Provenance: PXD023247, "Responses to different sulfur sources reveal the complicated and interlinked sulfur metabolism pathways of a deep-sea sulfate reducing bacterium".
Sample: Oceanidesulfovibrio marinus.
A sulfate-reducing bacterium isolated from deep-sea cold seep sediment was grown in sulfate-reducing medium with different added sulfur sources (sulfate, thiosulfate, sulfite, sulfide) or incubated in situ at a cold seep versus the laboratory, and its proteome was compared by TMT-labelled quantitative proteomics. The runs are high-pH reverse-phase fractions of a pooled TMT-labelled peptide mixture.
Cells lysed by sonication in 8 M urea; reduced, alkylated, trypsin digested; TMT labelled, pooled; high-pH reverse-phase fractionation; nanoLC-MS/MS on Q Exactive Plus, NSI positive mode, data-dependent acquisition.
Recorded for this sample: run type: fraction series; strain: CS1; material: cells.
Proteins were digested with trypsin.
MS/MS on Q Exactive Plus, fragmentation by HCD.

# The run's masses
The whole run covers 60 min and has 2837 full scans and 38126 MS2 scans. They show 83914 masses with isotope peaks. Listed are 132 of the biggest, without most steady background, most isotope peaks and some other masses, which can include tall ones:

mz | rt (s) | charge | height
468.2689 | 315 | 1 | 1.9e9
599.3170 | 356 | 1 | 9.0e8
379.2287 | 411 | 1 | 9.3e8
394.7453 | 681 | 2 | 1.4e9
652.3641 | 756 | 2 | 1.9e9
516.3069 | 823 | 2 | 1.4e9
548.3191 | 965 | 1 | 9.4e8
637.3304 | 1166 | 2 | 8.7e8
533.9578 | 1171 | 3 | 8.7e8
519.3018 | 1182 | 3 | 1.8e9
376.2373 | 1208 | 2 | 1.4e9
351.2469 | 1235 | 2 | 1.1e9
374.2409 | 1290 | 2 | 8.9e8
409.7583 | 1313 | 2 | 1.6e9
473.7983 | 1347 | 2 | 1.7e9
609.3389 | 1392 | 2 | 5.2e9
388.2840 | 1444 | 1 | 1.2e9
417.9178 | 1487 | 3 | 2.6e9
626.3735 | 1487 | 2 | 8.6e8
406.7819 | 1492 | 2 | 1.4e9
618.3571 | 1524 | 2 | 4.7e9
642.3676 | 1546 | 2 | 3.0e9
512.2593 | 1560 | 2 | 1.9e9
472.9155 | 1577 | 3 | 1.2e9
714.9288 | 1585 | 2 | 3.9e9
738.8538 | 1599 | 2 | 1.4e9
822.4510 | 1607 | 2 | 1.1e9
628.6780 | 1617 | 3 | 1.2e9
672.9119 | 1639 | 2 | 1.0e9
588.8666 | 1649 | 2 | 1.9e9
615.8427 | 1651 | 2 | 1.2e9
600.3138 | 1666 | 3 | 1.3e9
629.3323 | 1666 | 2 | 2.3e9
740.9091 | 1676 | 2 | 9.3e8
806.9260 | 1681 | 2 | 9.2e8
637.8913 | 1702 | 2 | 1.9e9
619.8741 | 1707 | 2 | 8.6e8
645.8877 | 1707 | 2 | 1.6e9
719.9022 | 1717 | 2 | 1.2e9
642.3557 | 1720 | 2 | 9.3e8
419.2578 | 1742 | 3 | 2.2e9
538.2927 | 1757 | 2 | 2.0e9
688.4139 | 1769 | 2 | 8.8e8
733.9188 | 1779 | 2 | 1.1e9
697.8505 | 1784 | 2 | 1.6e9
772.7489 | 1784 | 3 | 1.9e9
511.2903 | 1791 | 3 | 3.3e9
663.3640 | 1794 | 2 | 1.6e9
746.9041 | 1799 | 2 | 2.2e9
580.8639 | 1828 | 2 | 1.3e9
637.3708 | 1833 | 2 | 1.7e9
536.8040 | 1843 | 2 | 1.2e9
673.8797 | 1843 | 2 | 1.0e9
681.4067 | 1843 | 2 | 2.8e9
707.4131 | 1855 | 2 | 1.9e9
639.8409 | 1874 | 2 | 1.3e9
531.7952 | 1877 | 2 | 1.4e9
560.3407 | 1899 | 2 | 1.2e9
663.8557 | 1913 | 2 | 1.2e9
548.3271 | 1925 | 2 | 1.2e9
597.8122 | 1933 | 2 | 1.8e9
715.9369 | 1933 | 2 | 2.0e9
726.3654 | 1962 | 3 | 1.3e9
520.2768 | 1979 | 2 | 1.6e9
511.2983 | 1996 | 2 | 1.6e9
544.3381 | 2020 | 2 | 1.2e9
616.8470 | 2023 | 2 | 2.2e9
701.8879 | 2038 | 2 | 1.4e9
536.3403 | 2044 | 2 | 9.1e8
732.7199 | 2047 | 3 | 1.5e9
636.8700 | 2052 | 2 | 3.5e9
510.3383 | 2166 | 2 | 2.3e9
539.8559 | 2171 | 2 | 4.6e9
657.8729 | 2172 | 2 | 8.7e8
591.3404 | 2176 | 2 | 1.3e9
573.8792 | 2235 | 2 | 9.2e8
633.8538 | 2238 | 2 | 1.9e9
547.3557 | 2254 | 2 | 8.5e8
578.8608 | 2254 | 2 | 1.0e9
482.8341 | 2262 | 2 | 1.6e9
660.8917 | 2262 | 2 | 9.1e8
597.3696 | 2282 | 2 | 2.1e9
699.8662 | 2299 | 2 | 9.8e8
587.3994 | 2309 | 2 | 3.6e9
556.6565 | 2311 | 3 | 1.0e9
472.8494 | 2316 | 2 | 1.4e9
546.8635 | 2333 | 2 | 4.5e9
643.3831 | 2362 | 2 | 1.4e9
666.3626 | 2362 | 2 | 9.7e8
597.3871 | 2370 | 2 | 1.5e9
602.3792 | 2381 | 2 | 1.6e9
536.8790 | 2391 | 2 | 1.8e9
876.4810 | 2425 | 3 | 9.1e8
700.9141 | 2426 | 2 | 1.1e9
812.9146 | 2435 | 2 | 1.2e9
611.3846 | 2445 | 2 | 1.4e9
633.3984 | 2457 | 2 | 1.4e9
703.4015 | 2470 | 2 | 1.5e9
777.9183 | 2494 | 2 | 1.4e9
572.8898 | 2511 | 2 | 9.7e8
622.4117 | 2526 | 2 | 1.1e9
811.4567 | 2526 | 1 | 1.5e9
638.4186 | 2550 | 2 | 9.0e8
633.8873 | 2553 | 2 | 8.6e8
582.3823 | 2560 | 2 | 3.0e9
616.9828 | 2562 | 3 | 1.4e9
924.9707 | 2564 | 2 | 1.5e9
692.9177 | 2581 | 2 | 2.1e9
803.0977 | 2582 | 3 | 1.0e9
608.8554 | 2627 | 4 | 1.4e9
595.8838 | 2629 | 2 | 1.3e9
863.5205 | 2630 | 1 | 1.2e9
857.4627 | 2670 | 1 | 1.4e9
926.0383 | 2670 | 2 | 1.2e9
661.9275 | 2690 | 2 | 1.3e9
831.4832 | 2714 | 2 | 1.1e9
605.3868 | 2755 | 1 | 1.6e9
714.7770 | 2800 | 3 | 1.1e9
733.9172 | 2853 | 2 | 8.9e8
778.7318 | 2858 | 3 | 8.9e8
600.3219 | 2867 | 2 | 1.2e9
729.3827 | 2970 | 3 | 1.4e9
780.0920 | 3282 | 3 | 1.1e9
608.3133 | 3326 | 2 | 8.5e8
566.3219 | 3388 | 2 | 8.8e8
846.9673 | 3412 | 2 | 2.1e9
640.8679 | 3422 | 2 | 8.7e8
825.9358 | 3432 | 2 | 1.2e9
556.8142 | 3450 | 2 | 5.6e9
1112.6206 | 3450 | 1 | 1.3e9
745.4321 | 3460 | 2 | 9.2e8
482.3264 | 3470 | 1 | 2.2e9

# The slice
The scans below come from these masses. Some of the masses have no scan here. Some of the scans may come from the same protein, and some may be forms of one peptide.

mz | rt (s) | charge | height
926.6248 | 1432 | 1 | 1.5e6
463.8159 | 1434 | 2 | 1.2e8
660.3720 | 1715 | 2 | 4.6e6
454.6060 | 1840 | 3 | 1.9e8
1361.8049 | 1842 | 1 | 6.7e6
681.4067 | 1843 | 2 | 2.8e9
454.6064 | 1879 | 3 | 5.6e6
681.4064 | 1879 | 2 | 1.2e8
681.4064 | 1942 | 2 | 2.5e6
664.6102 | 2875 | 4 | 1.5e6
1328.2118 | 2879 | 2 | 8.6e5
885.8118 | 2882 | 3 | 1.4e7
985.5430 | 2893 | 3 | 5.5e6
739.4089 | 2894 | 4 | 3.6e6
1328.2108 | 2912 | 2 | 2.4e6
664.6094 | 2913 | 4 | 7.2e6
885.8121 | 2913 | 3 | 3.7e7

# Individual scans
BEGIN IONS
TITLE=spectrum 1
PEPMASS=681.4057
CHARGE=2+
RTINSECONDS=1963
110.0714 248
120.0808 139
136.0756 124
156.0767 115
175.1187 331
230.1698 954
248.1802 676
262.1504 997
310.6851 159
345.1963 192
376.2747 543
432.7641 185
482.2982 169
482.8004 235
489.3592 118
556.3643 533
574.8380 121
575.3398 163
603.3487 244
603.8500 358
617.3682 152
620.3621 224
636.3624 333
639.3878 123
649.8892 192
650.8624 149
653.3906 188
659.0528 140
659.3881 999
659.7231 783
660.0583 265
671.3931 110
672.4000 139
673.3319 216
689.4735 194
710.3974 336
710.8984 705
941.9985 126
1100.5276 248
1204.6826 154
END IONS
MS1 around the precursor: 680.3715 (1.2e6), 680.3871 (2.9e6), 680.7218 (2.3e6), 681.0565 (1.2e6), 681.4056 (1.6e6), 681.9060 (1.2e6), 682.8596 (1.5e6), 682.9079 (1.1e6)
What each peak is:
ion	m/z
y1 +K[TMT6plex]	376.2747
y2 +L	489.3592
y4 +VT	689.4735
b1 +[TMT6plex]-D	345.1963
b5	673.3319
precursor-H2O^2	672.4000
tag ion	230.1698
Proposed sequence: [TMT6plex]-DGGVDVTLK[TMT6plex] (60%); else [TMT6plex]-PC[Carbamidomethyl]WSLLK[TMT6plex] (25%)
Another sequence also explains some of the peaks.
From: Flavodoxin (DQK91_10335, A0A6P1ZH82), if the peptide is right

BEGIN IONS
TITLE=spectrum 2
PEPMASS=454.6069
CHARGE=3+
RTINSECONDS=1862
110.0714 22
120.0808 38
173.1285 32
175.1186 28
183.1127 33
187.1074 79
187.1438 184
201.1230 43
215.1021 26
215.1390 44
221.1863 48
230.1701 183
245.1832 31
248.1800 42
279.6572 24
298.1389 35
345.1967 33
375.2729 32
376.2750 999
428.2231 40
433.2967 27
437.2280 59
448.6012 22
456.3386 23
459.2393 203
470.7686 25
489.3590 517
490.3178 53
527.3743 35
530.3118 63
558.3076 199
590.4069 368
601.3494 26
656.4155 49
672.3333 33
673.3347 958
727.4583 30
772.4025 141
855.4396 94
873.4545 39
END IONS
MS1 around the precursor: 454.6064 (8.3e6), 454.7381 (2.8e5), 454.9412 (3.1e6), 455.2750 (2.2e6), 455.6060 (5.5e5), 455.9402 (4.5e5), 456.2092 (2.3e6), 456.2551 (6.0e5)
What each peak is:
ion	m/z
y1 +K[TMT6plex]	376.2750
y2 +L	489.3590
y2^2	245.1832
y3 +T	590.4069
b1 +[TMT6plex]-D	345.1967
b3 +GG	459.2393
b4 +V	558.3076
b5 +D	673.3347
b6 +V	772.4025
b7 +T	873.4545
b7-H2O	855.4396
a4	530.3118
precursor-H2O^3	448.6012
int(VT-CO)	173.1285
int(VT-H2O)	183.1127
int(VD-CO)	187.1074
int(TL-CO)	187.1438
int(VT)	201.1230
int(VD)	215.1021
int(TL)	215.1390
tag ion	230.1701
Proposed sequence: [TMT6plex]-DGGVDVTLK[TMT6plex] (99%)
From: Flavodoxin (DQK91_10335, A0A6P1ZH82)

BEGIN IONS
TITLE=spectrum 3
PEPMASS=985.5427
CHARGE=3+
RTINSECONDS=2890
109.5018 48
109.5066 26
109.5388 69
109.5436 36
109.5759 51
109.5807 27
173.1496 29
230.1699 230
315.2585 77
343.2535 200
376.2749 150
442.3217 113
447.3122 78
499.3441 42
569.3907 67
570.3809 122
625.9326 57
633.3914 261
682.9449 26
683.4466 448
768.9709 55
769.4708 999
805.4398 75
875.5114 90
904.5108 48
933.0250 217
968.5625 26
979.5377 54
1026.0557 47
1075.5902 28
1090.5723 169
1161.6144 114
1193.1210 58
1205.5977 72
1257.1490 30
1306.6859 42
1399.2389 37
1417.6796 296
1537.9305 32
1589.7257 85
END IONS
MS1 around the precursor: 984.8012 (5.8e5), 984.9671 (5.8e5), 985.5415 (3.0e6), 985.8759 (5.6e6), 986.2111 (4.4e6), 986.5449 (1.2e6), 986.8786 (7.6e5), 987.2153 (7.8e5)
What each peak is:
ion	m/z
y1 +K[TMT6plex]	376.2749
y2 +A	447.3122
y3 +W	633.3914
y5 +GD	805.4398
y6 +V	904.5108
y8 +GE	1090.5723
y9 +D	1205.5977
y11 +PD	1417.6796
y13 +GD	1589.7257
y18^2	1193.1210
y20^2 +GA	1257.1490
y21^2 +V	1306.6859
b1 +[TMT6plex]-I	343.2535
b2 +V	442.3217
b3 +G	499.3441
b4 +A	570.3809
b7^2 +PLK[TMT6plex]	569.3907
b8^2 +I	625.9326
b9^2 +D	683.4466
b11 +GD	1537.9305
b11^2	769.4708
b13^2 +PD	875.5114
b14^2 +D	933.0250
b16^2 +GE	1026.0557
b17^2 +V	1075.5902
b19^2 +GD	1161.6144
a1	315.2585
precursor-H2O^3	979.5377
tag ion	230.1699
Proposed sequence: [TMT6plex]-IVGAPLK[TMT6plex]IDGDPDDGEVGDWAK[TMT6plex] (99%)
From: Flavodoxin (DQK91_10335, A0A6P1ZH82)

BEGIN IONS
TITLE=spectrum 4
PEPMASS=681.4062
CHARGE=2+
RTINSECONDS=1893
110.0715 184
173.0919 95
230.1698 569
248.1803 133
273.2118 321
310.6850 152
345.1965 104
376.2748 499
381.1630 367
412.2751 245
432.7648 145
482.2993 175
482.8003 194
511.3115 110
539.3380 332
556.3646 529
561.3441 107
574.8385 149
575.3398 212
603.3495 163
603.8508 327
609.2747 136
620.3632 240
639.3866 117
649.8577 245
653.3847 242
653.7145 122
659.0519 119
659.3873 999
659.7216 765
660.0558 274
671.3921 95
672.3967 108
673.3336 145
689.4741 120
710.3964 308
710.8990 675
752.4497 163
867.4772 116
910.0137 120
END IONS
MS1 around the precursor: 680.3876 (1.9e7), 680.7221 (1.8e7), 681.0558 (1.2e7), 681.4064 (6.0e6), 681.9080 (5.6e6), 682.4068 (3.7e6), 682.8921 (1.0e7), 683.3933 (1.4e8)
Same neutral mass as scan 2, in a different charge state. The peaks in common include scan 2's b1, b5 and y1.
What each peak is:
ion	m/z
y1 +K[TMT6plex]	376.2748
y4 +VTL	689.4741
b1 +[TMT6plex]-D	345.1965
b5	673.3336
precursor-H2O^2	672.3967
tag ion	230.1698
Proposed sequence: [TMT6plex]-DGGVDVTLK[TMT6plex] (90%)
From: Flavodoxin (DQK91_10335, A0A6P1ZH82)

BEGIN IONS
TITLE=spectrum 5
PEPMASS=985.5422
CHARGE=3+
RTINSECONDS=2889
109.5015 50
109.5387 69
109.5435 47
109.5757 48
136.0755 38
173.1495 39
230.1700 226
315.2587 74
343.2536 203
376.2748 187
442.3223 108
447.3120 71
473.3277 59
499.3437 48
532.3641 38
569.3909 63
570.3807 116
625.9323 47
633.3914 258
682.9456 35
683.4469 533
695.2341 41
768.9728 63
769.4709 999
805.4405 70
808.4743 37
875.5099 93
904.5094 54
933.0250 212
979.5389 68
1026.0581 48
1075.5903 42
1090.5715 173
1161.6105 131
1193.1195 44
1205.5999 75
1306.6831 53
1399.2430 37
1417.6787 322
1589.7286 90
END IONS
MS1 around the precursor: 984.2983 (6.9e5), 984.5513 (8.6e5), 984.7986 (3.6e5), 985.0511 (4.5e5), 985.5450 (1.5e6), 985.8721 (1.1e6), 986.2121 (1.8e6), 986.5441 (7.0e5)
Same precursor as scan 3 and at about the same time. Shared peaks include that scan's y5, y6, y8, y9, y11, y13, y18^2 and y21^2.
What each peak is:
ion	m/z
y1 +K[TMT6plex]	376.2748
y2 +A	447.3120
y3 +W	633.3914
y5 +GD	805.4405
y6 +V	904.5094
y8 +GE	1090.5715
y9 +D	1205.5999
y11 +PD	1417.6787
y13 +GD	1589.7286
y18^2	1193.1195
y21^2 +VGA	1306.6831
b1 +[TMT6plex]-I	343.2536
b2 +V	442.3223
b3 +G	499.3437
b4 +A	570.3807
b7^2 +PLK[TMT6plex]	569.3909
b8^2 +I	625.9323
b9^2 +D	683.4469
b11^2 +GD	769.4709
b13^2 +PD	875.5099
b14^2 +D	933.0250
b16^2 +GE	1026.0581
b17^2 +V	1075.5903
b19^2 +GD	1161.6105
a1	315.2587
precursor-H2O^3	979.5389
tag ion	230.1700
Proposed sequence: [TMT6plex]-IVGAPLK[TMT6plex]IDGDPDDGEVGDWAK[TMT6plex] (99%)
From: Flavodoxin (DQK91_10335, A0A6P1ZH82)

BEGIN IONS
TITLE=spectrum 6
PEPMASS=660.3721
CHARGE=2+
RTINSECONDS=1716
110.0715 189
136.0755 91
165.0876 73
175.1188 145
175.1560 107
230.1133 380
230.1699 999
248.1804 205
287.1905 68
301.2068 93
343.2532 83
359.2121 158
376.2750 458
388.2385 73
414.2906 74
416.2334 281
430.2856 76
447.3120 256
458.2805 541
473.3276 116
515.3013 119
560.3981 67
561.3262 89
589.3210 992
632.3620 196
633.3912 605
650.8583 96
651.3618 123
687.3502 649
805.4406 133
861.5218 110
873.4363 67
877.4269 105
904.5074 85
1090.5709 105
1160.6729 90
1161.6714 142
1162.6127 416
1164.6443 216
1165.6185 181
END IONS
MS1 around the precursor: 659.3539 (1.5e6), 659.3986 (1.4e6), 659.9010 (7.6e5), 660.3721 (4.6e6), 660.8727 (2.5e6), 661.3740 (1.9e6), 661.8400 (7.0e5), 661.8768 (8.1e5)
Compared with scan 5, the neutral mass is about 1634.88 Da lighter. The peaks in common include that scan's y1, y2, y3, y5 and y6.
What each peak is:
ion	m/z
y1 +K[TMT6plex]	376.2750
y2 +A	447.3120
y3 +W	633.3912
y5 +GD	805.4406
y6 +V	904.5074
b1 +[TMT6plex]-G	287.1905
b2 +E	416.2334
b3 +V	515.3013
b5 +GD	687.3502
b6 +W	873.4363
y2-NH3	430.2856
a2	388.2385
precursor-H2O^2	651.3618
tag ion	230.1699
Proposed sequence: [TMT6plex]-GEVGDWAK[TMT6plex] (99%)
From: Flavodoxin (DQK91_10335, A0A6P1ZH82)

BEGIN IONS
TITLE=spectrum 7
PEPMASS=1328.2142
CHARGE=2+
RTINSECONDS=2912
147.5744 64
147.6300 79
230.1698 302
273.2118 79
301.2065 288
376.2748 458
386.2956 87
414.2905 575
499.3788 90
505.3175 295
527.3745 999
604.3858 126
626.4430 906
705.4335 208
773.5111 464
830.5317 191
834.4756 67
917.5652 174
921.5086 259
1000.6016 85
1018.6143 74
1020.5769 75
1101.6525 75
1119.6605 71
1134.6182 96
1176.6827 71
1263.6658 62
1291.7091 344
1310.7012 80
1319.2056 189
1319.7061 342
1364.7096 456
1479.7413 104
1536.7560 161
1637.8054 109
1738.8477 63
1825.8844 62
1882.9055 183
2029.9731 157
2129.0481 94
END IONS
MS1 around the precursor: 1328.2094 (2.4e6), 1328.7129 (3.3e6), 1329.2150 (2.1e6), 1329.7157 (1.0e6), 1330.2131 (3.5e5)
What each peak is:
ion	m/z
y1 +K[TMT6plex]	376.2748
y2 +E	505.3175
y3 +V	604.3858
y4 +T	705.4335
y5 +E	834.4756
y6 +S	921.5086
y7 +V	1020.5769
y8 +N	1134.6182
y9 +E	1263.6658
y10 +T	1364.7096
y11 +N[Deamidated]	1479.7413
y12 +G	1536.7560
y13 +T	1637.8054
y14 +T	1738.8477
y15 +S	1825.8844
y16 +G	1882.9055
y17 +F	2029.9731
y18 +V	2129.0481
b1 +[TMT6plex]-A	301.2065
b2 +L	414.2905
b3 +I	527.3745
b4 +V	626.4430
b5 +F	773.5111
b6 +G	830.5317
b7 +S	917.5652
b8 +T	1018.6143
b9 +T	1119.6605
b10 +G	1176.6827
b11 +N[Deamidated]	1291.7091
b8-H2O	1000.6016
b9-H2O	1101.6525
a1	273.2118
a2	386.2956
a3	499.3788
precursor-H2O^2	1319.2056
precursor-NH3^2	1319.7061
tag ion	230.1698
Proposed sequence: [TMT6plex]-ALIVFGSTTGN[Deamidated]TENVSETVEK[TMT6plex] (99%)
From: Flavodoxin (DQK91_10335, A0A6P1ZH82)

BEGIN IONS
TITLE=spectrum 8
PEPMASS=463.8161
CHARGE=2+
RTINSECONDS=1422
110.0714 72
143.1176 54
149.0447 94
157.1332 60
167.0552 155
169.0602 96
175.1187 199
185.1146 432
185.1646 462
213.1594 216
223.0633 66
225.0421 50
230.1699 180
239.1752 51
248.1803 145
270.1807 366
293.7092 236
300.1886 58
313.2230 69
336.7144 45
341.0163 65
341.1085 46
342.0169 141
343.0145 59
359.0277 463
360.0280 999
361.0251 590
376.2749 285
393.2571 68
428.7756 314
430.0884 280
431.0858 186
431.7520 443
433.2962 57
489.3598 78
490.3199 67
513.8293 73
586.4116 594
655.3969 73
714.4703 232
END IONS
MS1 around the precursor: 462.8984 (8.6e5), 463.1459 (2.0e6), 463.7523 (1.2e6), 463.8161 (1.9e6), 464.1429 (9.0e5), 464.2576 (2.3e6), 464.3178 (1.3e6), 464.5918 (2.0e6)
What each peak is:
ion	m/z
y1 +K[TMT6plex]	376.2749
y2 +L	489.3598
y3 +P	586.4116
y5 +GA	714.4703
b2 +IV	213.1594
b3 +G	270.1807
a2	185.1646
tag ion	230.1699
Proposed sequence: IVGAPLK[TMT6plex] (98%)
From: Flavodoxin (DQK91_10335, A0A6P1ZH82)

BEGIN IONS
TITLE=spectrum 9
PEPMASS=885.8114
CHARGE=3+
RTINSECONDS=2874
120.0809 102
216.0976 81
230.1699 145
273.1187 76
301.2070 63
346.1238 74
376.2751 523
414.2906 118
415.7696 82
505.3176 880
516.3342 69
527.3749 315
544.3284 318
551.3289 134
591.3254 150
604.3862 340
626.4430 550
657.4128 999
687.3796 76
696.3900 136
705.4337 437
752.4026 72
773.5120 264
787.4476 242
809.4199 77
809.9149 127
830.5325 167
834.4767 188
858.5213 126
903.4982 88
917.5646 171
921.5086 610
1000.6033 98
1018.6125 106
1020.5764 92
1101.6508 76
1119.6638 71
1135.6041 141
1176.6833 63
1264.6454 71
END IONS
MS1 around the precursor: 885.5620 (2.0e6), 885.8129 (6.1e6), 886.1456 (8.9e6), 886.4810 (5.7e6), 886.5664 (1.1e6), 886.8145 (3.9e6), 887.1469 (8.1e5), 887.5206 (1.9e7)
The same neutral mass as scan 7, at another charge. A modification may sit on another residue here, which would move the fragments between the two sites. The peaks in common include scan 7's b10, y1, y2, y3, y4, y5, y6 and y7.
What each peak is:
ion	m/z
y1 +K[TMT6plex]	376.2751
y2 +E	505.3176
y3 +V	604.3862
y4 +T	705.4337
y5 +E	834.4767
y6 +S	921.5086
y7 +V	1020.5764
y8 +N[Deamidated]	1135.6041
y9 +E	1264.6454
b1 +[TMT6plex]-A	301.2070
b2 +L	414.2906
b3 +I	527.3749
b4 +V	626.4430
b5 +F	773.5120
b6 +G	830.5325
b7 +S	917.5646
b8 +T	1018.6125
b9 +T	1119.6638
b10 +G	1176.6833
y6-H2O	903.4982
b8-H2O	1000.6033
b9-H2O	1101.6508
int(NT)	216.0976
int(TGN)	273.1187
int(TEN[Deamidated])	346.1238
immonium F	120.0809
tag ion	230.1699
Proposed sequence: [TMT6plex]-ALIVFGSTTGNTEN[Deamidated]VSETVEK[TMT6plex] (99%)
From: Flavodoxin (DQK91_10335, A0A6P1ZH82)

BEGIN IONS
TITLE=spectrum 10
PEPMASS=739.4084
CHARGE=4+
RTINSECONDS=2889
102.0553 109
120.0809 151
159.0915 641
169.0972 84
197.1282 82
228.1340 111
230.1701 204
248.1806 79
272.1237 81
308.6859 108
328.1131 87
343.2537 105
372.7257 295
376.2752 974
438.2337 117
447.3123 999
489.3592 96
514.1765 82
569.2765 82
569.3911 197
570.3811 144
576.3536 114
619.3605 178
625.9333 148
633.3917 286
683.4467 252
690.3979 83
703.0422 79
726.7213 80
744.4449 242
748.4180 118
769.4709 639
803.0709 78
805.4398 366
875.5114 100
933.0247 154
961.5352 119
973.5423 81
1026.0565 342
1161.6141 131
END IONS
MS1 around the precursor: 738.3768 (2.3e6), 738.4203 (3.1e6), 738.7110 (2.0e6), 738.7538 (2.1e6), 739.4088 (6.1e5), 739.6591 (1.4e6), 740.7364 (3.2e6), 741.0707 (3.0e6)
The same neutral mass as scan 5, at another charge and at about the same time. The peaks in common include scan 5's b13^2, b14^2, b16^2, b19^2, y1, y2, y3 and y5.
What each peak is:
ion	m/z
y1 +K[TMT6plex]	376.2752
y2 +A	447.3123
y3 +W	633.3917
y4 +D	748.4180
y5 +G	805.4398
b1 +[TMT6plex]-I	343.2537
b4 +VGA	570.3811
b7^2 +PLK[TMT6plex]	569.3911
b8^2 +I	625.9333
b9^2 +D	683.4467
b11^2 +GD	769.4709
b13^2 +PD	875.5114
b14^2 +D	933.0247
b15^2 +G	961.5352
b16^2 +E	1026.0565
b19^2 +VGD	1161.6141
y3-NH3^2	308.6859
int(AP)	169.0972
int(VGA)	228.1340
int(VGD)	272.1237
int(DPD)	328.1131
int(PDDGE)	514.1765
immonium E	102.0553
immonium W	159.0915
tag ion	230.1701
Proposed sequence: [TMT6plex]-IVGAPLK[TMT6plex]IDGDPDDGEVGDWAK[TMT6plex] (99%)
From: Flavodoxin (DQK91_10335, A0A6P1ZH82)

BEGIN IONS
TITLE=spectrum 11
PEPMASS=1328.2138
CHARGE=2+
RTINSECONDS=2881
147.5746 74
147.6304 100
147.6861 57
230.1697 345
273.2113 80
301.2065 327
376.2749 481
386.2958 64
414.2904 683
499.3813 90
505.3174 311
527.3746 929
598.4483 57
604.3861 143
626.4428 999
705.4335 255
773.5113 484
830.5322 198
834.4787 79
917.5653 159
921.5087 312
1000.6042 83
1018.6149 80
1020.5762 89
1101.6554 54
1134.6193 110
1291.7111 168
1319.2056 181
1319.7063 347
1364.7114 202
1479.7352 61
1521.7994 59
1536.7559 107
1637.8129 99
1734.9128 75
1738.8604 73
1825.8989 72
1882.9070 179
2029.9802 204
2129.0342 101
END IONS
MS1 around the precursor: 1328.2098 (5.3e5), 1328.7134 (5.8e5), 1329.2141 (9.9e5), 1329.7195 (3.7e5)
The same neutral mass as scan 9, in a different charge state and at about the same time. A modification may sit on another residue here, which would move the fragments between the two sites. Shared peaks include that scan's b8, y1, y2, y3, y4, y5, y6 and y7.
What each peak is:
ion	m/z
y1 +K[TMT6plex]	376.2749
y2 +E	505.3174
y3 +V	604.3861
y4 +T	705.4335
y5 +E	834.4787
y6 +S	921.5087
y7 +V	1020.5762
y8 +N	1134.6193
y10 +TE	1364.7114
y11 +N[Deamidated]	1479.7352
y12 +G	1536.7559
y13 +T	1637.8129
y14 +T	1738.8604
y15 +S	1825.8989
y16 +G	1882.9070
y17 +F	2029.9802
y18 +V	2129.0342
b1 +[TMT6plex]-A	301.2065
b2 +L	414.2904
b3 +I	527.3746
b4 +V	626.4428
b5 +F	773.5113
b6 +G	830.5322
b7 +S	917.5653
b8 +T	1018.6149
b11 +TGN[Deamidated]	1291.7111
b13 +TE	1521.7994
b15 +NV	1734.9128
b8-H2O	1000.6042
b9-H2O	1101.6554
a1	273.2113
a2	386.2958
a3	499.3813
a4	598.4483
precursor-H2O^2	1319.2056
precursor-NH3^2	1319.7063
tag ion	230.1697
Proposed sequence: [TMT6plex]-ALIVFGSTTGN[Deamidated]TENVSETVEK[TMT6plex] (99%)
From: Flavodoxin (DQK91_10335, A0A6P1ZH82)

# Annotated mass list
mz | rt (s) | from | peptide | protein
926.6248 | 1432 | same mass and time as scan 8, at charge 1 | IVGAPLK[TMT6plex] | Flavodoxin (A0A6P1ZH82)
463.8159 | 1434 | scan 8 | IVGAPLK[TMT6plex] | Flavodoxin (A0A6P1ZH82)
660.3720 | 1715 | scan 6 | [TMT6plex]-GEVGDWAK[TMT6plex] | Flavodoxin (A0A6P1ZH82)
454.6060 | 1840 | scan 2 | [TMT6plex]-DGGVDVTLK[TMT6plex] | Flavodoxin (A0A6P1ZH82)
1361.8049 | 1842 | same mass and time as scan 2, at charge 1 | [TMT6plex]-DGGVDVTLK[TMT6plex] | Flavodoxin (A0A6P1ZH82)
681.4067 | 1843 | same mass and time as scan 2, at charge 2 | [TMT6plex]-DGGVDVTLK[TMT6plex] | Flavodoxin (A0A6P1ZH82)
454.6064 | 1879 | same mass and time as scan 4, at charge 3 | [TMT6plex]-DGGVDVTLK[TMT6plex] | Flavodoxin (A0A6P1ZH82)
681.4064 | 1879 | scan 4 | [TMT6plex]-DGGVDVTLK[TMT6plex] | Flavodoxin (A0A6P1ZH82)
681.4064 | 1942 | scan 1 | [TMT6plex]-DGGVDVTLK[TMT6plex] (uncertain) | Flavodoxin (A0A6P1ZH82), if the peptide is right
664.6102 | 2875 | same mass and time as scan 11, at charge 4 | [TMT6plex]-ALIVFGSTTGN[Deamidated]TENVSETVEK[TMT6plex] | Flavodoxin (A0A6P1ZH82)
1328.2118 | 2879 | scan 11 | [TMT6plex]-ALIVFGSTTGN[Deamidated]TENVSETVEK[TMT6plex] | Flavodoxin (A0A6P1ZH82)
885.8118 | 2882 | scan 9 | [TMT6plex]-ALIVFGSTTGNTEN[Deamidated]VSETVEK[TMT6plex] | Flavodoxin (A0A6P1ZH82)
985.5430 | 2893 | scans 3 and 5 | [TMT6plex]-IVGAPLK[TMT6plex]IDGDPDDGEVGDWAK[TMT6plex] | Flavodoxin (A0A6P1ZH82)
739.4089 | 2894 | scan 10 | [TMT6plex]-IVGAPLK[TMT6plex]IDGDPDDGEVGDWAK[TMT6plex] | Flavodoxin (A0A6P1ZH82)
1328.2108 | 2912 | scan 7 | [TMT6plex]-ALIVFGSTTGN[Deamidated]TENVSETVEK[TMT6plex] | Flavodoxin (A0A6P1ZH82)
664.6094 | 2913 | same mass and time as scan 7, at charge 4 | [TMT6plex]-ALIVFGSTTGN[Deamidated]TENVSETVEK[TMT6plex] | Flavodoxin (A0A6P1ZH82)
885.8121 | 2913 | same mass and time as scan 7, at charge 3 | [TMT6plex]-ALIVFGSTTGN[Deamidated]TENVSETVEK[TMT6plex] | Flavodoxin (A0A6P1ZH82)

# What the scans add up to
- Scans 2, 3, 4, 5, 6, 7, 8, 9, 10 and 11: 5 peptides of Flavodoxin (DQK91_10335, A0A6P1ZH82). These scans cover residues 4-24, 28-36 and 119-140 of its 147 residues. Scan 1 may belong here too.